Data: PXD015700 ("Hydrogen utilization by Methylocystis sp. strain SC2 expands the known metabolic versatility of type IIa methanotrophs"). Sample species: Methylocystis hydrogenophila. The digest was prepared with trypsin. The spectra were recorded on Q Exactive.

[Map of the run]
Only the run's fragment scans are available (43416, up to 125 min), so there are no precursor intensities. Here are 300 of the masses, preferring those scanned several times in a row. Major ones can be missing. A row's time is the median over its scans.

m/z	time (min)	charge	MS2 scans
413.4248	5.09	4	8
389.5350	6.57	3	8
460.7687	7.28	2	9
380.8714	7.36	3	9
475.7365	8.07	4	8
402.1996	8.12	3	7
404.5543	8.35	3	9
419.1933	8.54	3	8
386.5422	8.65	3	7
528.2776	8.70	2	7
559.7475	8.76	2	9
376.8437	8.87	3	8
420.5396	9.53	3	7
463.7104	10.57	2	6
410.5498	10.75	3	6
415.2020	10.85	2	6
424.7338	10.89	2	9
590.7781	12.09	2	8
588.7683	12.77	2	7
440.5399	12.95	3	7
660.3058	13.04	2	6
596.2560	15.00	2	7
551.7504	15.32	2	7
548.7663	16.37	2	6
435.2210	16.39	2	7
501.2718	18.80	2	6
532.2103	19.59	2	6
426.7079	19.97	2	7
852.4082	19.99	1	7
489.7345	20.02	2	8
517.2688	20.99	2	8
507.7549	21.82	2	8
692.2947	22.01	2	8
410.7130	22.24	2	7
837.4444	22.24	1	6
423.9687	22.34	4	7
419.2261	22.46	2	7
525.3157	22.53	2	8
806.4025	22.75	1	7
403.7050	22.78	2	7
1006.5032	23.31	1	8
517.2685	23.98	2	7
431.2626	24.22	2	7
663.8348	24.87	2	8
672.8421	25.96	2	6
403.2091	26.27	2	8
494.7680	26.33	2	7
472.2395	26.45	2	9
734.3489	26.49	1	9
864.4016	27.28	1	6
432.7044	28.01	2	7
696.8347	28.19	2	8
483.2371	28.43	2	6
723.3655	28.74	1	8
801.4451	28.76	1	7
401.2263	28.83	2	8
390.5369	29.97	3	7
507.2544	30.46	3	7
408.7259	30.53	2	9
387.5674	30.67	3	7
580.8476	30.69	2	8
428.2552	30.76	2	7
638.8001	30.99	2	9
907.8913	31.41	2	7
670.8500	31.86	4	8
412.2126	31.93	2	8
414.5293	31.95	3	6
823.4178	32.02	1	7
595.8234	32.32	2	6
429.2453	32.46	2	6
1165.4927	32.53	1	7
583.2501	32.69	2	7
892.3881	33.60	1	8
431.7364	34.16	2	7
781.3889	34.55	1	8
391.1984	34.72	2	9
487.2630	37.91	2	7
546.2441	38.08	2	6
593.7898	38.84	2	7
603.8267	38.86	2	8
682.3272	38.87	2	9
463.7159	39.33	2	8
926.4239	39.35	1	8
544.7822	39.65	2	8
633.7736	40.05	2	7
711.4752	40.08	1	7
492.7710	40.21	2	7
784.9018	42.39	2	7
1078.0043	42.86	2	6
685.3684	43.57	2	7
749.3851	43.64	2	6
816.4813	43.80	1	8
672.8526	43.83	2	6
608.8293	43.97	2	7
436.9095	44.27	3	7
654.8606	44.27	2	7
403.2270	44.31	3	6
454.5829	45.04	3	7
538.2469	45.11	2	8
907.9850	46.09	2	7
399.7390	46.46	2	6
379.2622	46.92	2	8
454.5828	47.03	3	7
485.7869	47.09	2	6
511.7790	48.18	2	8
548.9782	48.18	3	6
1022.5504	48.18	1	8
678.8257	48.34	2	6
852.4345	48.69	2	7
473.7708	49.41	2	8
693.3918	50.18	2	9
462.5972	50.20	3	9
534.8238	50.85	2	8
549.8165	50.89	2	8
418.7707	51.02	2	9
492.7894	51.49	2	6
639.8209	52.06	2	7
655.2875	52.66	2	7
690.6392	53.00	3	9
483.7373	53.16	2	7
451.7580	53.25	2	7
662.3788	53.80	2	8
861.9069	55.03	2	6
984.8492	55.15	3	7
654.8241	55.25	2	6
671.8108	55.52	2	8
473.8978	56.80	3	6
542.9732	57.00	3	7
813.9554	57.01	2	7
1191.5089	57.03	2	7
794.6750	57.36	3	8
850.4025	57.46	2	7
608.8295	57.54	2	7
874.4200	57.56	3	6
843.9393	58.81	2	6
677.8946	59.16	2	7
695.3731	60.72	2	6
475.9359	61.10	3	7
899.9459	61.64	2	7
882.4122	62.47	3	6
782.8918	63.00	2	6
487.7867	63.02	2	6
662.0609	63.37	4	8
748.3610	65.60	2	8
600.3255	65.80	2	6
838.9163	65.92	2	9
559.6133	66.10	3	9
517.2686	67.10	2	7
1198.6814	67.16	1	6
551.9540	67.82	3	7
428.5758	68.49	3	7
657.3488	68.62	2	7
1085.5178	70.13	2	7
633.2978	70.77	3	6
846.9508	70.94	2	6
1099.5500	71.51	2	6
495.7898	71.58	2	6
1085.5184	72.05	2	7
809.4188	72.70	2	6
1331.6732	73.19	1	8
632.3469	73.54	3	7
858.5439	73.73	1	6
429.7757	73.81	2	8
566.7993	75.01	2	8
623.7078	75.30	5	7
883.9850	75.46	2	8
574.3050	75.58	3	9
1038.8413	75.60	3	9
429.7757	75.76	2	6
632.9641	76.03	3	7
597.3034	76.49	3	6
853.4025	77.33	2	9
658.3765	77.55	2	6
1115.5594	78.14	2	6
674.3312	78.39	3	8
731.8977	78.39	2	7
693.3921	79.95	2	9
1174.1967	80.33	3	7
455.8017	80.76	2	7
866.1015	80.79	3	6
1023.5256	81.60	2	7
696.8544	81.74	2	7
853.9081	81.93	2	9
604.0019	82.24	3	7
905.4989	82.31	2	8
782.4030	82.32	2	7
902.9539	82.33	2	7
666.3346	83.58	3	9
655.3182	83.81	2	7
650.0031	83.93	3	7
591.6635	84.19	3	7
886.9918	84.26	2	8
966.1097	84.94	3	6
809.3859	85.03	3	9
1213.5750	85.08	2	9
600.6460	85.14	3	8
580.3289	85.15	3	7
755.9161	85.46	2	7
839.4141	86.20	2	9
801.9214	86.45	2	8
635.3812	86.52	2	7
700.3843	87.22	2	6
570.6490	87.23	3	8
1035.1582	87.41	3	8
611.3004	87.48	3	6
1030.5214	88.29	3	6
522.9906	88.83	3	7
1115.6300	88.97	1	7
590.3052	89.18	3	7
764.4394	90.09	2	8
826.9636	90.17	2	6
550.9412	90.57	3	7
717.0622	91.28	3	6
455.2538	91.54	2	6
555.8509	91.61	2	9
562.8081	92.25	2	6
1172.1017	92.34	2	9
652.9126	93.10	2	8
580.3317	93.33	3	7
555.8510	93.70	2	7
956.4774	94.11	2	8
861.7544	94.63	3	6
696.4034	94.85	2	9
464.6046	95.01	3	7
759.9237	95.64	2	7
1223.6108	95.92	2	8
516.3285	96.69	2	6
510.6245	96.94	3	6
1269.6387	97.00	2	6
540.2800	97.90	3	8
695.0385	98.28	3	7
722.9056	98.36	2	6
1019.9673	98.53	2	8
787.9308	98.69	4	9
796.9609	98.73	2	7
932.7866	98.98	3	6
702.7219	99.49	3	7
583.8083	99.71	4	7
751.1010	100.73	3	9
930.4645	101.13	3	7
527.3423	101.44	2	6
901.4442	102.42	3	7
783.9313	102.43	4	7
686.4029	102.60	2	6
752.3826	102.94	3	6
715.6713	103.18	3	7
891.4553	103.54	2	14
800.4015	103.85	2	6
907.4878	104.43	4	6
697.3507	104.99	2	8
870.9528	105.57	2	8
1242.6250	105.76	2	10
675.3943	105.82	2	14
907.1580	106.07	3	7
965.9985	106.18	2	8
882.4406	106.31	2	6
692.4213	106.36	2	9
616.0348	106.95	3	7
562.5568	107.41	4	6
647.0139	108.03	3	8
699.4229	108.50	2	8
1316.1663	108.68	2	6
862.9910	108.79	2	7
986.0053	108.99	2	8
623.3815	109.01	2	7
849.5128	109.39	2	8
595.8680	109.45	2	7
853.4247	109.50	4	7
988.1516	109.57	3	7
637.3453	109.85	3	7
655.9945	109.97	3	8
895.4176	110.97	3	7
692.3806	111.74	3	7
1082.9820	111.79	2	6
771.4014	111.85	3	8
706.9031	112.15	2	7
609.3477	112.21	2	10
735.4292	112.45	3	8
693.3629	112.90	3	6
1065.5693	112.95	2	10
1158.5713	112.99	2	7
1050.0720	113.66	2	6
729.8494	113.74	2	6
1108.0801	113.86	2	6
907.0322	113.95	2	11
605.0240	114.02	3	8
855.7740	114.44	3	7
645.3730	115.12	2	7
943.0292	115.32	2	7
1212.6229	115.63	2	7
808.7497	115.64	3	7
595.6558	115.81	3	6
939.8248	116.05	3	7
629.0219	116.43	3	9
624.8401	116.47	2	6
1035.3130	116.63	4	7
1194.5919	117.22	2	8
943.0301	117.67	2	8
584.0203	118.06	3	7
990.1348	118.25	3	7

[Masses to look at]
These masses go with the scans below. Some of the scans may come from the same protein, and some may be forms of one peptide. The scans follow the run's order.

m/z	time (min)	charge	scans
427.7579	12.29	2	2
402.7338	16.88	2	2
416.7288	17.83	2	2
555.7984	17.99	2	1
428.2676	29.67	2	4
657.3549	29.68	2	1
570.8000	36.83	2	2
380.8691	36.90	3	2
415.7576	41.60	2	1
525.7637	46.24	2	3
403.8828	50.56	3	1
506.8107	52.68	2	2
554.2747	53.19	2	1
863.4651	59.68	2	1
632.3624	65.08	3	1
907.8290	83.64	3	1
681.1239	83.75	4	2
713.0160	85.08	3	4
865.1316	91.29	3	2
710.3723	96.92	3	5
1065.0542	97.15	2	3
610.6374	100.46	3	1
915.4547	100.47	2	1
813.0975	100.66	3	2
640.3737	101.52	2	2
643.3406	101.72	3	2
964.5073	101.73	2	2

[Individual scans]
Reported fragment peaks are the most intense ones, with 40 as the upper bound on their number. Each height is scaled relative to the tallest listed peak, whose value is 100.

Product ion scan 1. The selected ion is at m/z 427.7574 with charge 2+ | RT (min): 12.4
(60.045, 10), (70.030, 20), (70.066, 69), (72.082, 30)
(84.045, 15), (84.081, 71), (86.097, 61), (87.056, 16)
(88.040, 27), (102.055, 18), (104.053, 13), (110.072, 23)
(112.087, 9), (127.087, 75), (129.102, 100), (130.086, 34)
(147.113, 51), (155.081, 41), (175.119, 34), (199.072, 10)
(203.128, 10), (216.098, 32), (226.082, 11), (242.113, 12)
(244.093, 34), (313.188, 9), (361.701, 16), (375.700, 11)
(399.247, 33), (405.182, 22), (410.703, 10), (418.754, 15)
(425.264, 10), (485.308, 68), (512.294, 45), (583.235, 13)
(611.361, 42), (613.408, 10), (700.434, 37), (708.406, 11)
Suggested sequence: GPSKPAGLK
Conf.: tentative
Not ruled out: GPSKPAGIK, speculative
Leucine and isoleucine cannot be told apart here.
Protein: Probable periplasmic serine endoprotease DegP-like (F7D13_16160, A0ABX6EM27, Methylocystis rosea)
Annotation, taking the likeliest candidate: [(60.045, "immonium S"), (70.066, "immonium P"), (84.081, "immonium K-NH3"), (86.097, "immonium L/I"), (127.087, "a2"), (129.102, "y1-H2O"), (130.086, "y1-NH3"), (147.113, "y1"), (155.081, "b2"), (242.113, "b3"), (313.188, "int PSK"), (399.247, "y8++"), (418.754, "p-H2O++"), (485.308, "y5"), (613.408, "y6"), (700.434, "y7"), (708.406, "b8")]

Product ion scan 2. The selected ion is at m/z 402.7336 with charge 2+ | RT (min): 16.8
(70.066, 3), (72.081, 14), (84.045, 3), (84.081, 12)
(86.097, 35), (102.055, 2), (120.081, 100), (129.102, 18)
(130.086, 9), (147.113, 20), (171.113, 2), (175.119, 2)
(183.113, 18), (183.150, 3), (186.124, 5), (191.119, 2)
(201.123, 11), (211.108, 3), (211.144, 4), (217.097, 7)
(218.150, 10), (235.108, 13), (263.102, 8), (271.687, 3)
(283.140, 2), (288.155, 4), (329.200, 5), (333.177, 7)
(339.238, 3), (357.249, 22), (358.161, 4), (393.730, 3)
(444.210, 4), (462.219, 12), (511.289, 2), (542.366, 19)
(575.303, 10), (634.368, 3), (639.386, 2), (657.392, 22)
Suggested sequence: FDGKPIK
Conf.: good
Protein: Probable periplasmic serine endoprotease DegP-like (F7D13_16160, A0ABX6EM27, Methylocystis rosea)
Annotation: [(70.066, "immonium P"), (84.081, "immonium K-NH3"), (86.097, "immonium L/I"), (120.081, "immonium F"), (129.102, "y1-H2O"), (130.086, "y1-NH3"), (147.113, "y1"), (183.150, "int PI-CO"), (186.124, "int GK"), (211.144, "int PI"), (235.108, "a2"), (263.102, "b2"), (271.687, "y5++"), (329.200, "y6++"), (339.238, "y3-H2O"), (357.249, "y3"), (393.730, "p-H2O++"), (542.366, "y5"), (639.386, "y6-H2O"), (657.392, "y6")]

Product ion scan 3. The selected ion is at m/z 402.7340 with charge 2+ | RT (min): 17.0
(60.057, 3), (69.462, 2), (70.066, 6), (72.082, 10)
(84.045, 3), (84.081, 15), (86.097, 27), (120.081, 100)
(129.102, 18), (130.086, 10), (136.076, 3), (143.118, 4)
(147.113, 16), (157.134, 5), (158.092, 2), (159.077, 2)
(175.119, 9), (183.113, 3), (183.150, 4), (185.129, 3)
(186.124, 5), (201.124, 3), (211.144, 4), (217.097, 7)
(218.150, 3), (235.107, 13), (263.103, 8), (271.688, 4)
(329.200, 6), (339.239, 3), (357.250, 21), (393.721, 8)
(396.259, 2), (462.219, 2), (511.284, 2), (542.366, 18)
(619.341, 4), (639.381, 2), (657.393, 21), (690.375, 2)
The same precursor as scan 2 and at about the same time. Shared peaks include scan 2's b2, y1, y3, y5, y5++, y6 and y6++.
Suggested sequence: FDGKPIK
Conf.: good
Protein: Probable periplasmic serine endoprotease DegP-like (F7D13_16160, A0ABX6EM27, Methylocystis rosea)
Annotation: [(70.066, "immonium P"), (84.081, "immonium K-NH3"), (86.097, "immonium L/I"), (120.081, "immonium F"), (129.102, "y1-H2O"), (130.086, "y1-NH3"), (147.113, "y1"), (183.150, "int PI-CO"), (186.124, "int GK"), (211.144, "int PI"), (235.107, "a2"), (263.103, "b2"), (271.688, "y5++"), (329.200, "y6++"), (339.239, "y3-H2O"), (357.250, "y3"), (396.259, "int GKPI"), (542.366, "y5"), (639.381, "y6-H2O"), (657.393, "y6")]

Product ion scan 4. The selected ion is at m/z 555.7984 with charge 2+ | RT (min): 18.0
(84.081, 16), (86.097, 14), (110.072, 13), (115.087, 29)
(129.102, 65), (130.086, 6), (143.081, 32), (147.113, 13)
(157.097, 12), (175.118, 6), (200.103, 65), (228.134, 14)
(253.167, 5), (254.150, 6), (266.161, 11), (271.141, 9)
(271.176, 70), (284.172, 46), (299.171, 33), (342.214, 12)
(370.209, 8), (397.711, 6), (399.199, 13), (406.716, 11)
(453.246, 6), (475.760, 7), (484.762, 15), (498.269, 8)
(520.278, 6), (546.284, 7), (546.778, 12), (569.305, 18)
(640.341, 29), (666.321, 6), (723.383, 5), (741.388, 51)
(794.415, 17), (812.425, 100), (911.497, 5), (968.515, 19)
Suggested sequence: AAGVATAAVDHK
Conf.: firm
Protein: Phosphoribosylglycinamide formyltransferase (purN, A0ABX6EKP6, Methylocystis rosea)
Annotation: [(84.081, "immonium K-NH3"), (110.072, "immonium H"), (115.087, "a2"), (129.102, "y1-H2O"), (130.086, "y1-NH3"), (143.081, "b2"), (147.113, "y1"), (157.097, "int GV"), (200.103, "b3"), (228.134, "int AGV"), (266.161, "y2-H2O"), (271.176, "a4"), (284.172, "y2"), (299.171, "b4"), (342.214, "a5"), (370.209, "b5"), (397.711, "y8-H2O++"), (399.199, "y3"), (406.716, "y8++"), (453.246, "b6-H2O"), (475.760, "y10-H2O++"), (484.762, "y10++"), (498.269, "y4"), (520.278, "y11++"), (569.305, "y5"), (640.341, "y6"), (723.383, "y7-H2O"), (741.388, "y7"), (794.415, "y8-H2O"), (812.425, "y8"), (911.497, "y9"), (968.515, "y10")]

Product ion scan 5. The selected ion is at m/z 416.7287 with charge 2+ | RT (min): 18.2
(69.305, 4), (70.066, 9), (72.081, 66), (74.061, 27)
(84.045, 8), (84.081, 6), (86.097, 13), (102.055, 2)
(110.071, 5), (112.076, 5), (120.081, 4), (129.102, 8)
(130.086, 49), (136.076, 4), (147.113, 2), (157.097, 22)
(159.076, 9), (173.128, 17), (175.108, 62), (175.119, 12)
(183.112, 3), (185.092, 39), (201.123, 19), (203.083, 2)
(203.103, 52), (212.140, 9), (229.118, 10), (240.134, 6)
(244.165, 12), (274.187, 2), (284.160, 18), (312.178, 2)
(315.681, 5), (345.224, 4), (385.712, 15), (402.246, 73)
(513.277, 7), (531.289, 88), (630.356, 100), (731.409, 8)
Suggested sequence: TTVEGAVR
Conf.: firm
Protein: DUF883 family protein (F7D13_05465, A0ABX6EFW9, Methylocystis rosea)
Annotation: [(72.081, "immonium V"), (74.061, "a1"), (84.045, "immonium E-H2O"), (102.055, "immonium E"), (173.128, "int TV-CO"), (175.108, "a2"), (175.119, "y1"), (183.112, "int TV-H2O"), (185.092, "b2-H2O"), (201.123, "int TV"), (203.103, "b2"), (229.118, "int VE"), (274.187, "y2"), (284.160, "b3-H2O"), (315.681, "y6++"), (345.224, "y3"), (402.246, "y4"), (513.277, "y5-H2O"), (531.289, "y5"), (630.356, "y6"), (731.409, "y7")]

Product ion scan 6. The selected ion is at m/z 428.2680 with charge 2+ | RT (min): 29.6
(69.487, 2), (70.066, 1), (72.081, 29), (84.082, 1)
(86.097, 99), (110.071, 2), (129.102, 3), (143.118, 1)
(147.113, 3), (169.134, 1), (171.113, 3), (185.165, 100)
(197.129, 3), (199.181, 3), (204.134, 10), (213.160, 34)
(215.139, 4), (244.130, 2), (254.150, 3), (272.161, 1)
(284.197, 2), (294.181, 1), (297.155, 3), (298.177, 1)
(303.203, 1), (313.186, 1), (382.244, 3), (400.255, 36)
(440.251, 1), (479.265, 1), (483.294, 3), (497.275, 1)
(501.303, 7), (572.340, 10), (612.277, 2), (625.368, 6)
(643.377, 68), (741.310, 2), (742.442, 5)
Suggested sequence: LVAATPVGK
Conf.: firm
Protein: Probable periplasmic serine endoprotease DegP-like (F7D13_16160, A0ABX6EM27, Methylocystis rosea)
Annotation: [(70.066, "immonium P"), (72.081, "immonium V"), (84.082, "immonium K-NH3"), (86.097, "immonium L/I"), (129.102, "y1-H2O"), (143.118, "int VA-CO"), (147.113, "y1"), (169.134, "int PV-CO"), (171.113, "int VA"), (185.165, "a2"), (197.129, "int PV"), (204.134, "y2"), (213.160, "b2"), (244.130, "int AAT"), (254.150, "int PVG"), (284.197, "b3"), (298.177, "int TPV"), (303.203, "y3"), (313.186, "y7-H2O++"), (382.244, "y4-H2O"), (400.255, "y4"), (483.294, "y5-H2O"), (501.303, "y5"), (572.340, "y6"), (625.368, "y7-H2O"), (643.377, "y7"), (742.442, "y8")]

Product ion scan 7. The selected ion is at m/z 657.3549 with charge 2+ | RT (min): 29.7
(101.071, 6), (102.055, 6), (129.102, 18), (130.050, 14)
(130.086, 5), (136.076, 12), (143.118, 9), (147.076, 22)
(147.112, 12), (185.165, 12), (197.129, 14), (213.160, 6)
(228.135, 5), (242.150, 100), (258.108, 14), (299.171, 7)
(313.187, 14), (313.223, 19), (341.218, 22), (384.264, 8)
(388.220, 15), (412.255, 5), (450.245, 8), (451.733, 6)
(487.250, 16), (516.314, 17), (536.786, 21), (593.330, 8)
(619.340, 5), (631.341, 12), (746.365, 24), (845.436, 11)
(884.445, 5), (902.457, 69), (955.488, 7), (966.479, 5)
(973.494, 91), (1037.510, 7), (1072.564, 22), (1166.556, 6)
Suggested sequence: GALVAGVDDKGPSK
Conf.: firm
Protein: Probable periplasmic serine endoprotease DegP-like (F7D13_16160, A0ABX6EM27, Methylocystis rosea)
Annotation: [(101.071, "a2"), (129.102, "y1-H2O"), (130.086, "y1-NH3"), (147.112, "y1"), (185.165, "int LV-CO"), (213.160, "int LV"), (228.135, "int VAG"), (242.150, "b3"), (313.187, "y3-H2O"), (313.223, "a4"), (341.218, "b4"), (388.220, "y4"), (412.255, "b5"), (451.733, "y9++"), (487.250, "y10++"), (516.314, "y5"), (536.786, "y11++"), (593.330, "y12++"), (631.341, "y6"), (746.365, "y7"), (845.436, "y8"), (884.445, "y9-H2O"), (902.457, "y9"), (955.488, "y10-H2O"), (973.494, "y10"), (1072.564, "y11")]

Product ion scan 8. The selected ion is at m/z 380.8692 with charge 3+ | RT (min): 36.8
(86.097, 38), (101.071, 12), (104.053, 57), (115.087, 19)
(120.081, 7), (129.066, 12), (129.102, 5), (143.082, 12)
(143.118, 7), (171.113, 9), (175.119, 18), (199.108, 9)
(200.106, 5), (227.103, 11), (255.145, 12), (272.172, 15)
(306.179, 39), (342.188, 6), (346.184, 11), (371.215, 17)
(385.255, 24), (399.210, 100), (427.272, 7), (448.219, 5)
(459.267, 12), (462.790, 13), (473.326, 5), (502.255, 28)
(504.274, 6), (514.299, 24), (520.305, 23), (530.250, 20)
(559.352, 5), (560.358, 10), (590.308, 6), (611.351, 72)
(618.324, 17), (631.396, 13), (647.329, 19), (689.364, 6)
Suggested sequence: RGQGMPELPR
Conf.: firm
Protein: Probable periplasmic serine endoprotease DegP-like (F7D13_16160, A0ABX6EM27, Methylocystis rosea)
Annotation: [(86.097, "immonium L/I"), (101.071, "immonium Q"), (104.053, "immonium M"), (175.119, "y1"), (199.108, "int PE-CO"), (200.106, "b4++"), (227.103, "int PE"), (255.145, "y2-NH3"), (272.172, "y2"), (306.179, "y5++"), (342.188, "b3"), (371.215, "a4"), (385.255, "y3"), (399.210, "b4"), (502.255, "a5"), (514.299, "y4"), (530.250, "b5"), (611.351, "y5")]

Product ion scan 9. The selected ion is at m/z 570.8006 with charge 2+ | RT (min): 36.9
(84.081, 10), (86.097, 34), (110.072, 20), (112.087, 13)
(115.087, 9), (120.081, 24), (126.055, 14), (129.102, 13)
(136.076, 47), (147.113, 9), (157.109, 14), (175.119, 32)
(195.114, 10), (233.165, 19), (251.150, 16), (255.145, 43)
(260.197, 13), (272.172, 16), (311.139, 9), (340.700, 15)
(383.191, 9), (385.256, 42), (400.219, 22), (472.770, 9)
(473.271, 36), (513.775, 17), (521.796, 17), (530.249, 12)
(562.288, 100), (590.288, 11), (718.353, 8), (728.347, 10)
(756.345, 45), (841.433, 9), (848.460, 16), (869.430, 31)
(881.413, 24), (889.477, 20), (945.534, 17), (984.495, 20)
The same neutral mass as scan 8, at another charge and at about the same time. The peaks in common include scan 8's b5, y1, y2 and y3.
Suggested sequence: RGQGMPELPR
Conf.: firm
Protein: Probable periplasmic serine endoprotease DegP-like (F7D13_16160, A0ABX6EM27, Methylocystis rosea)
Annotation: [(86.097, "immonium L/I"), (112.087, "immonium R-NH3"), (157.109, "y1-H2O"), (175.119, "y1"), (255.145, "y2-NH3"), (272.172, "y2"), (385.256, "y3"), (530.249, "b5"), (562.288, "p-NH3++"), (728.347, "a7"), (756.345, "b7"), (841.433, "a8"), (869.430, "b8"), (984.495, "y9")]

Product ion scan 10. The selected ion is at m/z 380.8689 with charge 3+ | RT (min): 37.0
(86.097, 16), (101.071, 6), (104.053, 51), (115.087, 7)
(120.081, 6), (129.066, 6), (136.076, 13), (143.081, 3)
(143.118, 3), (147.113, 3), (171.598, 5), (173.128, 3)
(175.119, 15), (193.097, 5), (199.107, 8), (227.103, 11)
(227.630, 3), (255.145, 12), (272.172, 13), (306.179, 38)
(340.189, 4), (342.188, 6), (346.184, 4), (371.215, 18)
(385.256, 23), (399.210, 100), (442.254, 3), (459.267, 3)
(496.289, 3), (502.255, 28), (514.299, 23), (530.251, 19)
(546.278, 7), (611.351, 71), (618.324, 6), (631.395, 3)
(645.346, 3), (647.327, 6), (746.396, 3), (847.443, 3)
Same precursor as scan 8 and at about the same time. Recurring here: that scan's b4, b5, y1, y2, y3, y4, y5 and y5++.
Suggested sequence: RGQGMPELPR
Conf.: firm
Protein: Probable periplasmic serine endoprotease DegP-like (F7D13_16160, A0ABX6EM27, Methylocystis rosea)
Annotation: [(86.097, "immonium L/I"), (101.071, "immonium Q"), (104.053, "immonium M"), (171.598, "b3++"), (175.119, "y1"), (199.107, "int PE-CO"), (227.103, "int PE"), (255.145, "y2-NH3"), (272.172, "y2"), (306.179, "y5++"), (340.189, "int PEL"), (342.188, "b3"), (371.215, "a4"), (385.256, "y3"), (399.210, "b4"), (496.289, "y4-H2O"), (502.255, "a5"), (514.299, "y4"), (530.251, "b5"), (611.351, "y5")]

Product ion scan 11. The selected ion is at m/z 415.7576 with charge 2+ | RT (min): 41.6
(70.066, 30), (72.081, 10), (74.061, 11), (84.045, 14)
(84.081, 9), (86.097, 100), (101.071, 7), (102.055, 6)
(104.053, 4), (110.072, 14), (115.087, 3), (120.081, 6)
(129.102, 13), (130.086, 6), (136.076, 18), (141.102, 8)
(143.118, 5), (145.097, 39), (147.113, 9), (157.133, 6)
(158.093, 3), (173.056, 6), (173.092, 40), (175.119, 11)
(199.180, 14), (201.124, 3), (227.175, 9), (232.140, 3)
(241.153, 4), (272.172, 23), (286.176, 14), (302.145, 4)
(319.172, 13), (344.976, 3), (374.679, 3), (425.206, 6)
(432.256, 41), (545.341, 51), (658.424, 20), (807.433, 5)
Suggested sequence: TAILISGR
Conf.: firm
Protein: Phosphoribosylglycinamide formyltransferase (purN, A0ABX6EKP6, Methylocystis rosea)
Annotation: [(74.061, "a1"), (86.097, "immonium L/I"), (145.097, "a2"), (158.093, "y1-NH3"), (173.092, "b2"), (175.119, "y1"), (199.180, "int IL-CO"), (201.124, "int IS"), (227.175, "int IL"), (232.140, "y2"), (286.176, "b3"), (302.145, "y3-NH3"), (319.172, "y3"), (432.256, "y4"), (545.341, "y5"), (658.424, "y6")]

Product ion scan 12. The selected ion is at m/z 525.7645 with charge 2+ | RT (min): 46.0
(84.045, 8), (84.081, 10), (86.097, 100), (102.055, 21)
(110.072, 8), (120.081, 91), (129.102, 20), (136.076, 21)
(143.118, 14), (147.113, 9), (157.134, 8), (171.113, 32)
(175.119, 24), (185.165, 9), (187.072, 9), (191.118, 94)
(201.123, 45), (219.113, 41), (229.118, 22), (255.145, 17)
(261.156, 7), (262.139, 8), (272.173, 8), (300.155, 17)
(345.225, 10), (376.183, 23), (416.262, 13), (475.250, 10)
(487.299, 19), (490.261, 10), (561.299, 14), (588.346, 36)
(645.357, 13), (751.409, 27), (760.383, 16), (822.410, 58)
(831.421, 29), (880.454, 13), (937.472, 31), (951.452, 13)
Suggested sequence: VEGGFASLDR
Conf.: firm
Protein: tRNA (Adenosine(37)-N6)-threonylcarbamoyltransferase complex dimerization subunit type 1 TsaB (tsaB, A0ABX6EFV8, Methylocystis rosea) (or a close relative)
Annotation: [(84.045, "immonium E-H2O"), (86.097, "immonium L/I"), (102.055, "immonium E"), (120.081, "immonium F"), (175.119, "y1"), (201.123, "a2"), (229.118, "b2"), (490.261, "y4"), (561.299, "y5"), (822.410, "y8"), (951.452, "y9")]
Probable co-eluting peptide: LGEYTAAGLR [z=2] - b2 171.113, b3 300.155, y3 345.225, y4 416.262, y5 487.299, y6 588.346, y7 751.409, y8 880.454, y9 937.472

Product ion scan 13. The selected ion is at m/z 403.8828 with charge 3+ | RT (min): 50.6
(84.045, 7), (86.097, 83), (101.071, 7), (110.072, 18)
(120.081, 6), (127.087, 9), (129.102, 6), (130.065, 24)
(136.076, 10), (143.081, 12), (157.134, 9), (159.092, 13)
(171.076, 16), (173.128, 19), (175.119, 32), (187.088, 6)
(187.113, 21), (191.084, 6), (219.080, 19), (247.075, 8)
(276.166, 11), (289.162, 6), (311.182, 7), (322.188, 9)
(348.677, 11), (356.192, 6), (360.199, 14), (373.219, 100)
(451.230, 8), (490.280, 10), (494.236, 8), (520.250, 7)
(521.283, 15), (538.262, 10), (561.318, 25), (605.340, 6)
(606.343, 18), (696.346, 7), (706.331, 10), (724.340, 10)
Suggested sequence: ALHESWLPTR
Conf.: firm
Protein: Glucans biosynthesis glucosyltransferase H (mdoH, A0ABX6EP01, Methylocystis rosea)
Annotation: [(84.045, "immonium E-H2O"), (86.097, "immonium L/I"), (110.072, "immonium H"), (157.134, "a2"), (159.092, "immonium W"), (175.119, "y1"), (187.113, "y3++"), (276.166, "y2"), (322.188, "b3"), (356.192, "y3-NH3"), (373.219, "y3"), (451.230, "b4"), (520.250, "b5-H2O"), (538.262, "b5"), (696.346, "a6"), (706.331, "b6-H2O"), (724.340, "b6")]

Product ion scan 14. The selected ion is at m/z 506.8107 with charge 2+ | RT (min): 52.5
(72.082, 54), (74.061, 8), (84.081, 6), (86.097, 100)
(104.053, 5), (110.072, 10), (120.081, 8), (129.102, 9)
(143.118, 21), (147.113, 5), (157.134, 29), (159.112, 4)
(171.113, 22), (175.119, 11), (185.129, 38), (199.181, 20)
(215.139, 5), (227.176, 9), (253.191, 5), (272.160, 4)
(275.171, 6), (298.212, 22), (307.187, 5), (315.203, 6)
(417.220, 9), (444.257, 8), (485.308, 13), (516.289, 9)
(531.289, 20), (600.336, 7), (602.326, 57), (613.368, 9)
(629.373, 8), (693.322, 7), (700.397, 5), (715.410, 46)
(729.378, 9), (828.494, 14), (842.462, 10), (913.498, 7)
Suggested sequence: ALIIASPTAR
Conf.: firm
Protein: Glycerol dehydrogenase (F7D13_06660, A0ABX6EGD3, Methylocystis rosea)
Annotation: [(74.061, "immonium T"), (86.097, "immonium L/I"), (157.134, "a2"), (175.119, "y1"), (185.129, "b2"), (199.181, "int LI-CO"), (227.176, "int LI"), (272.160, "int IAS"), (298.212, "b3"), (444.257, "y4"), (531.289, "y5"), (602.326, "y6"), (715.410, "y7"), (828.494, "y8")]

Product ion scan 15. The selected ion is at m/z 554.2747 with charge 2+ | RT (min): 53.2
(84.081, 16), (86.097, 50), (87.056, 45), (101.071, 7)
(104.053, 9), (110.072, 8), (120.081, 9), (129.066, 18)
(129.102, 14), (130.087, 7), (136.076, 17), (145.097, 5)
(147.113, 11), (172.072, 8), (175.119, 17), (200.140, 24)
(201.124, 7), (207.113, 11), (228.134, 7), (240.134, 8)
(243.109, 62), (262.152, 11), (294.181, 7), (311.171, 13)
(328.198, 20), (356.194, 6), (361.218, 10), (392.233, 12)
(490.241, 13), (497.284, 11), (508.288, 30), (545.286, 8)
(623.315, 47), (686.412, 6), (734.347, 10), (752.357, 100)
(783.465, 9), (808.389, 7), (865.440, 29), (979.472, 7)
Suggested sequence: AGNIEDFVSR
Conf.: firm
Protein: Glucans biosynthesis glucosyltransferase H (mdoH, A0ABX6EP01, Methylocystis rosea)
Annotation: [(86.097, "immonium L/I"), (87.056, "immonium N"), (101.071, "a2"), (120.081, "immonium F"), (129.066, "b2"), (172.072, "int GN"), (175.119, "y1"), (200.140, "int NI-CO"), (228.134, "int NI"), (243.109, "b3"), (262.152, "y2"), (328.198, "a4"), (356.194, "b4"), (361.218, "y3"), (490.241, "y8++"), (508.288, "y4"), (623.315, "y5"), (734.347, "y6-H2O"), (752.357, "y6"), (865.440, "y7")]

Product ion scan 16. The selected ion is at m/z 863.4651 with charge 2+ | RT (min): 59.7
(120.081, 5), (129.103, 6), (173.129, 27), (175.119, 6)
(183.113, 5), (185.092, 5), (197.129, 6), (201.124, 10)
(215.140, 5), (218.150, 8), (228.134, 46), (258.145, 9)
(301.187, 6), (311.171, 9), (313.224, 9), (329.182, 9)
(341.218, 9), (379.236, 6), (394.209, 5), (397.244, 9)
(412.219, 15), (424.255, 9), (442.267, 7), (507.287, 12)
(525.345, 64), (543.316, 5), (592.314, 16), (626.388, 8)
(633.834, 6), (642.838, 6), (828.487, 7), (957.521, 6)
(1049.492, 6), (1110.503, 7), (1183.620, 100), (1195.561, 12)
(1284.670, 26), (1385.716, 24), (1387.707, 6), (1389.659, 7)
Suggested sequence: AGVLTTPEETTTPPIAK
Conf.: firm
Protein: Glucans biosynthesis glucosyltransferase H (mdoH, A0ABX6EP01, Methylocystis rosea)
Annotation: [(129.103, "y1-H2O"), (197.129, "int LT-H2O"), (201.124, "y2-NH3"), (215.140, "int LT"), (218.150, "y2"), (228.134, "b3"), (313.224, "y3-H2O"), (341.218, "b4"), (379.236, "int PPIA"), (424.255, "b5-H2O"), (442.267, "b5"), (525.345, "y5"), (543.316, "b6"), (592.314, "y11++"), (626.388, "y6"), (633.834, "y12-H2O++"), (642.838, "y12++"), (828.487, "y8"), (957.521, "y9"), (1183.620, "y11"), (1284.670, "y12"), (1385.716, "y13")]

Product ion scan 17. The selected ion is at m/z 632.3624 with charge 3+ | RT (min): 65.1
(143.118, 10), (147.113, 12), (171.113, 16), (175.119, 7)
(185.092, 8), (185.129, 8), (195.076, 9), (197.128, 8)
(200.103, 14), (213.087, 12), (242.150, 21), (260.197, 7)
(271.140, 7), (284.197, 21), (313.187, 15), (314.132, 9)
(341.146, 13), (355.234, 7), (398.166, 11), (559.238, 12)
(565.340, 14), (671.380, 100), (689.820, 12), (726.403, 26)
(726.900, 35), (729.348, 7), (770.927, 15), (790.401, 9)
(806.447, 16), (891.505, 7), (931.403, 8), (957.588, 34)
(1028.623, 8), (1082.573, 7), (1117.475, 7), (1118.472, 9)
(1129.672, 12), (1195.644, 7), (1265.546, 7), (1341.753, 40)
Suggested sequence: LGLAAQPDTAPARPLYLK
Conf.: firm
Protein: tRNA (Adenosine(37)-N6)-threonylcarbamoyltransferase complex dimerization subunit type 1 TsaB (tsaB, A0ABX6EFV8, Methylocystis rosea)
Annotation: [(143.118, "a2"), (147.113, "y1"), (171.113, "b2"), (185.092, "int PD-CO"), (185.129, "int LA"), (200.103, "int AQ"), (213.087, "int PD"), (242.150, "int GLA"), (260.197, "y2"), (271.140, "int AAQ"), (284.197, "b3"), (313.187, "int GLAA"), (314.132, "int PDT"), (341.146, "int QPD"), (355.234, "b4"), (565.340, "y10++"), (671.380, "y12++"), (726.403, "y13-H2O++"), (726.900, "y13-NH3++"), (770.927, "y14++"), (806.447, "y15++"), (891.505, "y17++"), (957.588, "y8"), (1028.623, "y9"), (1129.672, "y10"), (1341.753, "y12")]

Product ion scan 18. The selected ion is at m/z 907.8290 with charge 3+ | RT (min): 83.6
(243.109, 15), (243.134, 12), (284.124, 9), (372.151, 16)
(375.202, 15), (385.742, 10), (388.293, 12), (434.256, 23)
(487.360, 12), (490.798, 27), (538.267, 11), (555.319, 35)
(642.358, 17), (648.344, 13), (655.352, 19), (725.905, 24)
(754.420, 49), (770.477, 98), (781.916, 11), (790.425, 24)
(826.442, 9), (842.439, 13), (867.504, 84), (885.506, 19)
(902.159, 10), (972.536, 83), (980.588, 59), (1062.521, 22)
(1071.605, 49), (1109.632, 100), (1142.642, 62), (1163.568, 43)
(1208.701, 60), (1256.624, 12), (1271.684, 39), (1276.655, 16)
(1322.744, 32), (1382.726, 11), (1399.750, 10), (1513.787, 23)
Suggested sequence: RLQAGEVLLEVNQEAVSDPADVLKK
Conf.: firm
Protein: Probable periplasmic serine endoprotease DegP-like (F7D13_16160, A0ABX6EM27, Methylocystis rosea)
Annotation: [(243.109, "int NQ"), (243.134, "int LE"), (284.124, "int DPA"), (372.151, "int NQE"), (385.742, "y7++"), (388.293, "y3"), (434.256, "b8++"), (487.360, "y4"), (490.798, "b9++"), (555.319, "b10++"), (655.352, "b6"), (725.905, "b13++"), (754.420, "b7"), (770.477, "y7"), (781.916, "b14-NH3++"), (790.425, "b14++"), (867.504, "b8"), (885.506, "y8"), (902.159, "p-NH3+++"), (972.536, "y9"), (980.588, "b9"), (1071.605, "y10"), (1109.632, "b10"), (1142.642, "y11"), (1208.701, "b11"), (1271.684, "y12"), (1322.744, "b12"), (1382.726, "y13-NH3"), (1399.750, "y13"), (1513.787, "y14")]

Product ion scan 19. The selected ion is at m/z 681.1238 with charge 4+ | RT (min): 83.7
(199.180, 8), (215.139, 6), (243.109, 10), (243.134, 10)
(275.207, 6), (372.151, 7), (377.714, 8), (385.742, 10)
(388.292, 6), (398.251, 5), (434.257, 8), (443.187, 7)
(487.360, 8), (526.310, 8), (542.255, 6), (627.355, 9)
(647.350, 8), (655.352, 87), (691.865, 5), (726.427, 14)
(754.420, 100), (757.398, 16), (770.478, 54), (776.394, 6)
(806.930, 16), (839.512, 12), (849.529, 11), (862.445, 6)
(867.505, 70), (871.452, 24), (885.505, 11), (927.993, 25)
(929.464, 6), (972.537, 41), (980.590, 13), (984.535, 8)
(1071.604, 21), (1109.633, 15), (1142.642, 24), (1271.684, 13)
The same neutral mass as scan 18, at another charge and at about the same time. The peaks in common include that scan's y4, y7, y7++, y8, y9, y10, y11 and y12.
Suggested sequence: RLQAGEVLLEVNQEAVSDPADVLKK
Conf.: firm
Protein: Probable periplasmic serine endoprotease DegP-like (F7D13_16160, A0ABX6EM27, Methylocystis rosea)
Annotation: [(215.139, "int LE-CO"), (243.109, "int NQ"), (243.134, "int LE"), (275.207, "y2"), (372.151, "int NQE"), (377.714, "b7++"), (385.742, "y7++"), (388.292, "y3"), (398.251, "b3"), (434.257, "b8++"), (443.187, "int NQEA"), (487.360, "y4"), (526.310, "b5"), (627.355, "a6"), (655.352, "b6"), (691.865, "y13-NH3++"), (726.427, "a7"), (754.420, "b7"), (757.398, "y14++"), (770.478, "y7"), (806.930, "y15++"), (839.512, "a8"), (862.445, "y16-H2O++"), (867.505, "b8"), (871.452, "y16++"), (885.505, "y8"), (927.993, "y17++"), (972.537, "y9"), (980.590, "b9"), (984.535, "y18++"), (1071.604, "y10"), (1109.633, "b10"), (1142.642, "y11"), (1271.684, "y12")]

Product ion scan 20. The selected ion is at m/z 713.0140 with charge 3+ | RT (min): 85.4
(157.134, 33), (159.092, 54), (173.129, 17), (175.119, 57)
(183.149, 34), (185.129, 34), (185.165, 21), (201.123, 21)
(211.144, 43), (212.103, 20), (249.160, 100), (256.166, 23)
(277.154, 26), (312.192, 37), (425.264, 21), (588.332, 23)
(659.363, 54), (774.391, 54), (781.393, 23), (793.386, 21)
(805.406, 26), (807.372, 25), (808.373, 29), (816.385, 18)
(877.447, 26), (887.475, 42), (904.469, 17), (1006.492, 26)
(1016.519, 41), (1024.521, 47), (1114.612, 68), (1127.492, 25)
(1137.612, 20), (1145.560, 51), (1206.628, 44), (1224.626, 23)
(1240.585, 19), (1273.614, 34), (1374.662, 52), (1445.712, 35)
Suggested sequence: unassigned

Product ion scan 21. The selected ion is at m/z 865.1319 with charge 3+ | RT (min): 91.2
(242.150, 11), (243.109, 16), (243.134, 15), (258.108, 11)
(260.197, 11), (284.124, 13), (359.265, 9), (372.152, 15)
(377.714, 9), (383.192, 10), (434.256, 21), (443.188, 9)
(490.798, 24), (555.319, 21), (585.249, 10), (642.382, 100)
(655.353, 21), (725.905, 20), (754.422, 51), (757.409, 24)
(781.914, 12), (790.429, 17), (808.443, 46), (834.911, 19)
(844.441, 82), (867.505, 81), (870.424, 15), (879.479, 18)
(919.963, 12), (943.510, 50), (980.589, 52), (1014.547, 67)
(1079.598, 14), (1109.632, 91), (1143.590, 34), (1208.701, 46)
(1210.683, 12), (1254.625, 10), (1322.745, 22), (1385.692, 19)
Relative to scan 18, the neutral mass is about 128.09 Da lighter. The peaks in common include scan 18's b9, b9++, b10, b10++, b11, b12, b13++ and b14++. Moved by the same mass: that scan's y3 to 260.197 (y2 here), y4 to 359.265 (y3 here), y7 to 642.382 (y6 here), y8 to 757.409 (y7 here), y9 to 844.441 (y8 here).
Suggested sequence: RLQAGEVLLEVNQEAVSDPADVLK
Conf.: firm
Protein: Probable periplasmic serine endoprotease DegP-like (F7D13_16160, A0ABX6EM27, Methylocystis rosea)
Annotation: [(242.150, "int LQ"), (243.109, "int NQ"), (243.134, "int LE"), (258.108, "int QE"), (260.197, "y2"), (284.124, "int DPA"), (359.265, "y3"), (372.152, "int NQE"), (377.714, "b7++"), (383.192, "int PADV"), (434.256, "b8++"), (443.188, "int NQEA"), (490.798, "b9++"), (555.319, "b10++"), (642.382, "y6"), (655.353, "b6"), (725.905, "b13++"), (754.422, "b7"), (757.409, "y7"), (781.914, "b14-NH3++"), (790.429, "b14++"), (844.441, "y8"), (867.505, "b8"), (943.510, "y9"), (980.589, "b9"), (1014.547, "y10"), (1109.632, "b10"), (1143.590, "y11"), (1208.701, "b11"), (1254.625, "y12-NH3"), (1322.745, "b12"), (1385.692, "y13")]

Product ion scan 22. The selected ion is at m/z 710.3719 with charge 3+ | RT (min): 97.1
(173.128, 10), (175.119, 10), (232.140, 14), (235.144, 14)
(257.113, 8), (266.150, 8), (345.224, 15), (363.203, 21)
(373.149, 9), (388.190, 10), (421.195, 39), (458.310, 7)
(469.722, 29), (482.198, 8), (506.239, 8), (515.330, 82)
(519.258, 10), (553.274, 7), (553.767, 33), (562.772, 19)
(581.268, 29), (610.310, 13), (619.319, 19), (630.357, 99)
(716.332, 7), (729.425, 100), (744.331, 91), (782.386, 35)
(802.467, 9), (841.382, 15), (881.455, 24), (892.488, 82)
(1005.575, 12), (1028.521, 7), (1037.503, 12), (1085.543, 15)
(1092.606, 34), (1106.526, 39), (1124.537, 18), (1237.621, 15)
Suggested sequence: SQEHVYPPVSLYVDGILGR
Conf.: firm
Protein: DUF983 domain-containing protein (F7D13_04045, A0ABX6EIL6, Methylocystis rosea)
Annotation: [(175.119, "y1"), (232.140, "y2"), (345.224, "y3"), (421.195, "b7++"), (458.310, "y4"), (469.722, "b8++"), (482.198, "b4"), (515.330, "y5"), (519.258, "b9++"), (553.274, "a5"), (553.767, "b10-H2O++"), (562.772, "b10++"), (581.268, "b5"), (610.310, "b11-H2O++"), (619.319, "b11++"), (630.357, "y6"), (716.332, "a6"), (729.425, "y7"), (744.331, "b6"), (841.382, "b7"), (892.488, "y8"), (1005.575, "y9"), (1037.503, "b9"), (1092.606, "y10"), (1106.526, "b10-H2O"), (1124.537, "b10"), (1237.621, "b11")]

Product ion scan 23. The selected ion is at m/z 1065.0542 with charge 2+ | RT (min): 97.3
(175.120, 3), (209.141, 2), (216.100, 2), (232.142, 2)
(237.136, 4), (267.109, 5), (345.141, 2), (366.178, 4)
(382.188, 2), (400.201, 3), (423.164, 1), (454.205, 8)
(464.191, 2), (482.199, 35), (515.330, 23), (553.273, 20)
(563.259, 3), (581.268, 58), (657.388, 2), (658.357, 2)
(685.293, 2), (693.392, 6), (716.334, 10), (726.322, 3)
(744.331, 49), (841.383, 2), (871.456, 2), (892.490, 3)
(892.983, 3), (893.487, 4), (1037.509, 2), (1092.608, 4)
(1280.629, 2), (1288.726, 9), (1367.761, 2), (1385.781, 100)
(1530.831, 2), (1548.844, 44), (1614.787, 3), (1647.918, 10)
Same neutral mass as scan 22, in a different charge state and at about the same time. Recurring here: that scan's b6, b7, b9, y1, y2, y5, y8 and y10.
Suggested sequence: SQEHVYPPVSLYVDGILGR
Conf.: firm
Protein: DUF983 domain-containing protein (F7D13_04045, A0ABX6EIL6, Methylocystis rosea)
Annotation: [(175.120, "y1"), (209.141, "int HV-CO"), (216.100, "b2"), (232.142, "y2"), (237.136, "int HV"), (267.109, "int EH"), (345.141, "b3"), (366.178, "int EHV"), (400.201, "int HVY"), (454.205, "a4"), (464.191, "b4-H2O"), (482.199, "b4"), (515.330, "y5"), (553.273, "a5"), (563.259, "b5-H2O"), (581.268, "b5"), (693.392, "y13++"), (716.334, "a6"), (726.322, "b6-H2O"), (744.331, "b6"), (841.383, "b7"), (892.490, "y8"), (892.983, "y16++"), (893.487, "y16++ M+1"), (1037.509, "b9"), (1092.608, "y10"), (1288.726, "y12"), (1367.761, "y13-H2O"), (1385.781, "y13"), (1530.831, "y14-H2O"), (1548.844, "y14"), (1614.787, "b14"), (1647.918, "y15")]

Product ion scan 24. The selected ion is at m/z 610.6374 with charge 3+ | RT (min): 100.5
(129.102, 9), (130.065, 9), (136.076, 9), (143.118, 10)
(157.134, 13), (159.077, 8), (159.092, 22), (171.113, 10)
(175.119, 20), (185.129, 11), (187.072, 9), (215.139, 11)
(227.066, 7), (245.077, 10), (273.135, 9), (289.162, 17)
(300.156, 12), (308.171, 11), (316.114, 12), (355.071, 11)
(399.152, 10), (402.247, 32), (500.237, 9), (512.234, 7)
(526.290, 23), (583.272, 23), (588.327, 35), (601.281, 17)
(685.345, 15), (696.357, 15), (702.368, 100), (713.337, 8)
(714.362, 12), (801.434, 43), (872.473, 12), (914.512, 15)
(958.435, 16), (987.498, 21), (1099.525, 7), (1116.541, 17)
Suggested sequence: IADAETIEDAVNWLNR
Conf.: firm
Protein: Glucans biosynthesis glucosyltransferase H (mdoH, A0ABX6EP01, Methylocystis rosea)
Annotation: [(143.118, "int AV-CO"), (157.134, "a2"), (159.077, "int AD-CO"), (159.092, "immonium W"), (171.113, "int AV"), (175.119, "y1"), (185.129, "b2"), (187.072, "int AD"), (215.139, "int TI"), (227.066, "int ED-H2O"), (245.077, "int ED"), (289.162, "y2"), (300.156, "b3"), (316.114, "int DAE"), (402.247, "y3"), (500.237, "b5"), (583.272, "b6-H2O"), (588.327, "y4"), (601.281, "b6"), (685.345, "y5-NH3"), (696.357, "b7-H2O"), (702.368, "y5"), (714.362, "b7"), (801.434, "y6"), (872.473, "y7"), (958.435, "b9"), (987.498, "y8"), (1099.525, "y9-NH3"), (1116.541, "y9")]

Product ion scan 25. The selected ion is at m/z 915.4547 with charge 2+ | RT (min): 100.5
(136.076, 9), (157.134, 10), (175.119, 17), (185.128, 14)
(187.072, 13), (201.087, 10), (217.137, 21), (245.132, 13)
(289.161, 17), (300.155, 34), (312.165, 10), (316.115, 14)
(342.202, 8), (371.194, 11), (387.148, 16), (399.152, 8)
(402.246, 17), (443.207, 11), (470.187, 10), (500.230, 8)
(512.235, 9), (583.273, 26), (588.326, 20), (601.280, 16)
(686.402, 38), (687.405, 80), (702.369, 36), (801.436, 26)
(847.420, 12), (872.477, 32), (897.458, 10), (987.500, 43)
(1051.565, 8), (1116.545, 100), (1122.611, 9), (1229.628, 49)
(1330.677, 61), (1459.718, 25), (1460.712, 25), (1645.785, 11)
The same neutral mass as scan 24, in a different charge state and at about the same time. Shared peaks include scan 24's y2, y3, y4, y5, y6, y7, y8 and y9.
Suggested sequence: IADAETIEDAVNWLNR
Conf.: firm
Protein: Glucans biosynthesis glucosyltransferase H (mdoH, A0ABX6EP01, Methylocystis rosea)
Annotation: [(157.134, "a2"), (175.119, "y1"), (185.128, "b2"), (187.072, "int AD"), (201.087, "int AE"), (289.161, "y2"), (300.155, "b3"), (316.115, "int DAE"), (371.194, "b4"), (387.148, "int ADAE"), (402.246, "y3"), (500.230, "b5"), (583.273, "b6-H2O"), (588.326, "y4"), (601.280, "b6"), (702.369, "y5"), (801.436, "y6"), (872.477, "y7"), (987.500, "y8"), (1116.545, "y9"), (1229.628, "y10"), (1330.677, "y11"), (1459.718, "y12"), (1460.712, "y12 M+1"), (1645.785, "y14")]

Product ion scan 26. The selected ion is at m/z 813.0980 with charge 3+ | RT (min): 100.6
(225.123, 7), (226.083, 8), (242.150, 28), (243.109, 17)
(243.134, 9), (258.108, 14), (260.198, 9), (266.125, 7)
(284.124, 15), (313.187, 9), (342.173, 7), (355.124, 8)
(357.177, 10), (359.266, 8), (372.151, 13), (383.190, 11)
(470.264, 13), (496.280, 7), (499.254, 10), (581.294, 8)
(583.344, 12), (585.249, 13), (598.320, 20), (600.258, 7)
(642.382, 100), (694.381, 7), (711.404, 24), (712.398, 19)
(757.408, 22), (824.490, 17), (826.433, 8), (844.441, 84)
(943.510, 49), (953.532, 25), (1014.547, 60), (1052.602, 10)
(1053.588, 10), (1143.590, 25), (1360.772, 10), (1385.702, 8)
Relative to scan 21, this peptide measures about 156.10 Da lighter. Shared peaks include scan 21's y3, y6, y7, y8, y9, y10, y11 and y13. Moved by the same mass: scan 21's b6 to 499.254 (b5 here), b7 to 598.320 (b6 here), b8 to 711.404 (b7 here), b9 to 824.490 (b8 here), b10 to 953.532 (b9 here).
Suggested sequence: LQAGEVLLEVNQEAVSDPADVLK
Conf.: firm
Protein: Probable periplasmic serine endoprotease DegP-like (F7D13_16160, A0ABX6EM27, Methylocystis rosea)
Annotation: [(225.123, "b2-NH3"), (242.150, "b2"), (243.109, "int NQ"), (243.134, "int LE"), (258.108, "int QE"), (260.198, "y2"), (284.124, "int DPA"), (313.187, "b3"), (357.177, "int AGEV"), (359.266, "y3"), (372.151, "int NQE"), (383.190, "int PADV"), (496.280, "int PADVL"), (499.254, "b5"), (581.294, "b6-NH3"), (598.320, "b6"), (642.382, "y6"), (694.381, "b7-NH3"), (711.404, "b7"), (757.408, "y7"), (824.490, "b8"), (826.433, "y8-H2O"), (844.441, "y8"), (943.510, "y9"), (953.532, "b9"), (1014.547, "y10"), (1052.602, "b10"), (1143.590, "y11"), (1385.702, "y13")]

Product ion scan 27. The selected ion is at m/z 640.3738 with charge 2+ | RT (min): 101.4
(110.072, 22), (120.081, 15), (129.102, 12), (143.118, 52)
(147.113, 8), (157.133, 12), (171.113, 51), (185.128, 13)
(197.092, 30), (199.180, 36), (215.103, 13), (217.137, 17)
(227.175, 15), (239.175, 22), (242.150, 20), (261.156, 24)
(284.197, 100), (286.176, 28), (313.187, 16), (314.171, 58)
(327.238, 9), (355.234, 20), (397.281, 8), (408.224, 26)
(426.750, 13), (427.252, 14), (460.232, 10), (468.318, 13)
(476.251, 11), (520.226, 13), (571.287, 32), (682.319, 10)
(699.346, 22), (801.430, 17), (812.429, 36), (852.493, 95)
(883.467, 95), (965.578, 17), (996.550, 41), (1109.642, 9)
Suggested sequence: GLLIALQYFNK
Conf.: firm
Protein: DUF983 domain-containing protein (F7D13_04045, A0ABX6EIL6, Methylocystis rosea)
Annotation: [(120.081, "immonium F"), (129.102, "y1-H2O"), (143.118, "a2"), (147.113, "y1"), (157.133, "int IA-CO"), (171.113, "b2"), (185.128, "int IA"), (199.180, "int LL-CO"), (227.175, "int LL"), (242.150, "int LQ"), (261.156, "y2"), (284.197, "b3"), (313.187, "int ALQ"), (397.281, "b4"), (408.224, "y3"), (468.318, "b5"), (476.251, "int ALQY"), (571.287, "y4"), (682.319, "y5-NH3"), (699.346, "y5"), (812.429, "y6"), (883.467, "y7"), (996.550, "y8"), (1109.642, "y9")]

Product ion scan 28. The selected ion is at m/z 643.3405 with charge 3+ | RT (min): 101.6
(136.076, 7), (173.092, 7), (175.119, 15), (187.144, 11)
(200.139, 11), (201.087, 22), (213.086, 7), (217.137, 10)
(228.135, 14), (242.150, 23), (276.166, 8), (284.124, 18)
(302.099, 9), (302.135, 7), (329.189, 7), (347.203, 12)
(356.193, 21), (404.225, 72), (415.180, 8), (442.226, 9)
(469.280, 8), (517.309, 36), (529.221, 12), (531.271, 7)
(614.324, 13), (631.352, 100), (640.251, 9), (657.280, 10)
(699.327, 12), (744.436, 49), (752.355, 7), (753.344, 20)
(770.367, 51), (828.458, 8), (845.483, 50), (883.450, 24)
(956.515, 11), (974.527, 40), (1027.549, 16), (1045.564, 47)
Suggested sequence: IQNIDDAIAETLNLGATR
Conf.: firm
Protein: Probable periplasmic serine endoprotease DegP-like (F7D13_16160, A0ABX6EM27, Methylocystis rosea)
Annotation: [(173.092, "int AT"), (175.119, "y1"), (200.139, "int NI-CO"), (201.087, "int AE"), (228.135, "int NI"), (242.150, "b2"), (276.166, "y2"), (284.124, "int AET-H2O"), (302.099, "int DDA"), (302.135, "int AET"), (329.189, "y3-H2O"), (347.203, "y3"), (356.193, "b3"), (404.225, "y4"), (415.180, "int IDDA"), (469.280, "b4"), (517.309, "y5"), (614.324, "y6-NH3"), (631.352, "y6"), (699.327, "b6"), (744.436, "y7"), (752.355, "b7-H2O"), (753.344, "b7-NH3"), (770.367, "b7"), (828.458, "y8-NH3"), (845.483, "y8"), (883.450, "b8"), (956.515, "y9-H2O"), (974.527, "y9"), (1027.549, "y10-H2O"), (1045.564, "y10")]

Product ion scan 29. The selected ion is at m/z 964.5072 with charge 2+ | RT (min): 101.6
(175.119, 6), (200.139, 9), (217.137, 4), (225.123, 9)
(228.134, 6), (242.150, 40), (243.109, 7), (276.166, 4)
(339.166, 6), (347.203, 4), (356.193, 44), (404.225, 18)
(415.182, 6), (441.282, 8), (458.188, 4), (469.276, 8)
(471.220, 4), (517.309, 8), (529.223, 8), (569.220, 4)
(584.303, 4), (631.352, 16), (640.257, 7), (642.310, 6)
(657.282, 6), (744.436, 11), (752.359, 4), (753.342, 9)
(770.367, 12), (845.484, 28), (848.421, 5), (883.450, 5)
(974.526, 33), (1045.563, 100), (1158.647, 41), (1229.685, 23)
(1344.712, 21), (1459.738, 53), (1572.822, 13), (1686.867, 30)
The same neutral mass as scan 28, at another charge and at about the same time. The peaks in common include scan 28's y3, y4, y5, y6, y7, y8, y9 and y10.
Suggested sequence: IQNIDDAIAETLNLGATR
Conf.: firm
Protein: Probable periplasmic serine endoprotease DegP-like (F7D13_16160, A0ABX6EM27, Methylocystis rosea)
Annotation: [(175.119, "y1"), (200.139, "int NI-CO"), (225.123, "b2-NH3"), (228.134, "int NI"), (242.150, "b2"), (243.109, "int QN"), (276.166, "y2"), (339.166, "b3-NH3"), (347.203, "y3"), (356.193, "b3"), (404.225, "y4"), (415.182, "int IDDA"), (441.282, "a4"), (458.188, "int NIDD"), (469.276, "b4"), (471.220, "int QNID"), (517.309, "y5"), (584.303, "b5"), (631.352, "y6"), (744.436, "y7"), (752.359, "b7-H2O"), (753.342, "b7-NH3"), (770.367, "b7"), (845.484, "y8"), (883.450, "b8"), (974.526, "y9"), (1045.563, "y10"), (1158.647, "y11"), (1229.685, "y12"), (1344.712, "y13"), (1459.738, "y14"), (1572.822, "y15"), (1686.867, "y16")]

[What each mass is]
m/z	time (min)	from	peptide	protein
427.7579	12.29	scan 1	GPSKPAGLK (I or L uncertain)	Probable periplasmic serine endoprotease DegP-like (A0ABX6EM27)
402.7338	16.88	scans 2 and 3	FDGKPIK	Probable periplasmic serine endoprotease DegP-like (A0ABX6EM27)
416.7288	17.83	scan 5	TTVEGAVR	DUF883 family protein (A0ABX6EFW9)
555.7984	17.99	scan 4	AAGVATAAVDHK	purN
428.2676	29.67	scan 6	LVAATPVGK	Probable periplasmic serine endoprotease DegP-like (A0ABX6EM27)
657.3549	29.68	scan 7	GALVAGVDDKGPSK	Probable periplasmic serine endoprotease DegP-like (A0ABX6EM27)
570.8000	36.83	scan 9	RGQGMPELPR	Probable periplasmic serine endoprotease DegP-like (A0ABX6EM27)
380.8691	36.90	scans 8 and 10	RGQGMPELPR	Probable periplasmic serine endoprotease DegP-like (A0ABX6EM27)
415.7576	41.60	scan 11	TAILISGR	purN
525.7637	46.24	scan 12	VEGGFASLDR	tsaB (or a close relative)
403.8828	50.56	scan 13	ALHESWLPTR	mdoH
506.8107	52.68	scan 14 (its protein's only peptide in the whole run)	ALIIASPTAR	Glycerol dehydrogenase (A0ABX6EGD3) (rests on one peptide)
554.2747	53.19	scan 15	AGNIEDFVSR	mdoH
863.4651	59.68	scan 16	AGVLTTPEETTTPPIAK	mdoH
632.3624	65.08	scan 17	LGLAAQPDTAPARPLYLK	tsaB
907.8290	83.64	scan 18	RLQAGEVLLEVNQEAVSDPADVLKK	Probable periplasmic serine endoprotease DegP-like (A0ABX6EM27)
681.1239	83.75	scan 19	RLQAGEVLLEVNQEAVSDPADVLKK	Probable periplasmic serine endoprotease DegP-like (A0ABX6EM27)
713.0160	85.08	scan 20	no label	-
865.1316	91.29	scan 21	RLQAGEVLLEVNQEAVSDPADVLK	Probable periplasmic serine endoprotease DegP-like (A0ABX6EM27)
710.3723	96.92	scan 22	SQEHVYPPVSLYVDGILGR	DUF983 domain-containing protein (A0ABX6EIL6)
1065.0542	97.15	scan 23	SQEHVYPPVSLYVDGILGR	DUF983 domain-containing protein (A0ABX6EIL6)
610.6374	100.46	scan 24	IADAETIEDAVNWLNR	mdoH
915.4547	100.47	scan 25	IADAETIEDAVNWLNR	mdoH
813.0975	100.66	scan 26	LQAGEVLLEVNQEAVSDPADVLK	Probable periplasmic serine endoprotease DegP-like (A0ABX6EM27)
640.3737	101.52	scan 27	GLLIALQYFNK	DUF983 domain-containing protein (A0ABX6EIL6)
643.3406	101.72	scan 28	IQNIDDAIAETLNLGATR	Probable periplasmic serine endoprotease DegP-like (A0ABX6EM27)
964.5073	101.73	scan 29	IQNIDDAIAETLNLGATR	Probable periplasmic serine endoprotease DegP-like (A0ABX6EM27)

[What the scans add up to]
- Scans 1, 2, 3, 6, 7, 8, 9, 10, 18, 19, 21, 26, 28 and 29: 9 peptides of Probable periplasmic serine endoprotease DegP-like (F7D13_16160, A0ABX6EM27, Methylocystis rosea). These scans cover residues 88-97, 284-320, 328-334, 342-350 and 441-465 of its 496 residues.
- Scans 4 and 11: 2 peptides of Phosphoribosylglycinamide formyltransferase (purN, A0ABX6EKP6, Methylocystis rosea). These scans cover residues 6-13 and 51-62 of its 223 residues.
- Scans 12 and 17: 2 peptides of tRNA (Adenosine(37)-N6)-threonylcarbamoyltransferase complex dimerization subunit type 1 TsaB (tsaB, A0ABX6EFV8, Methylocystis rosea). These scans cover residues 52-61 and 195-212 of its 246 residues. 1 of the peptides could also come from a close relative.
- Scans 13, 15, 16, 24 and 25: 4 peptides of Glucans biosynthesis glucosyltransferase H (mdoH, A0ABX6EP01, Methylocystis rosea). These scans cover residues 225-234, 615-631, 662-671 and 690-705 of its 742 residues.
- Scans 22, 23 and 27: 2 peptides of DUF983 domain-containing protein (F7D13_04045, A0ABX6EIL6, Methylocystis rosea). These scans cover residues 2-20 and 107-117 of its 125 residues.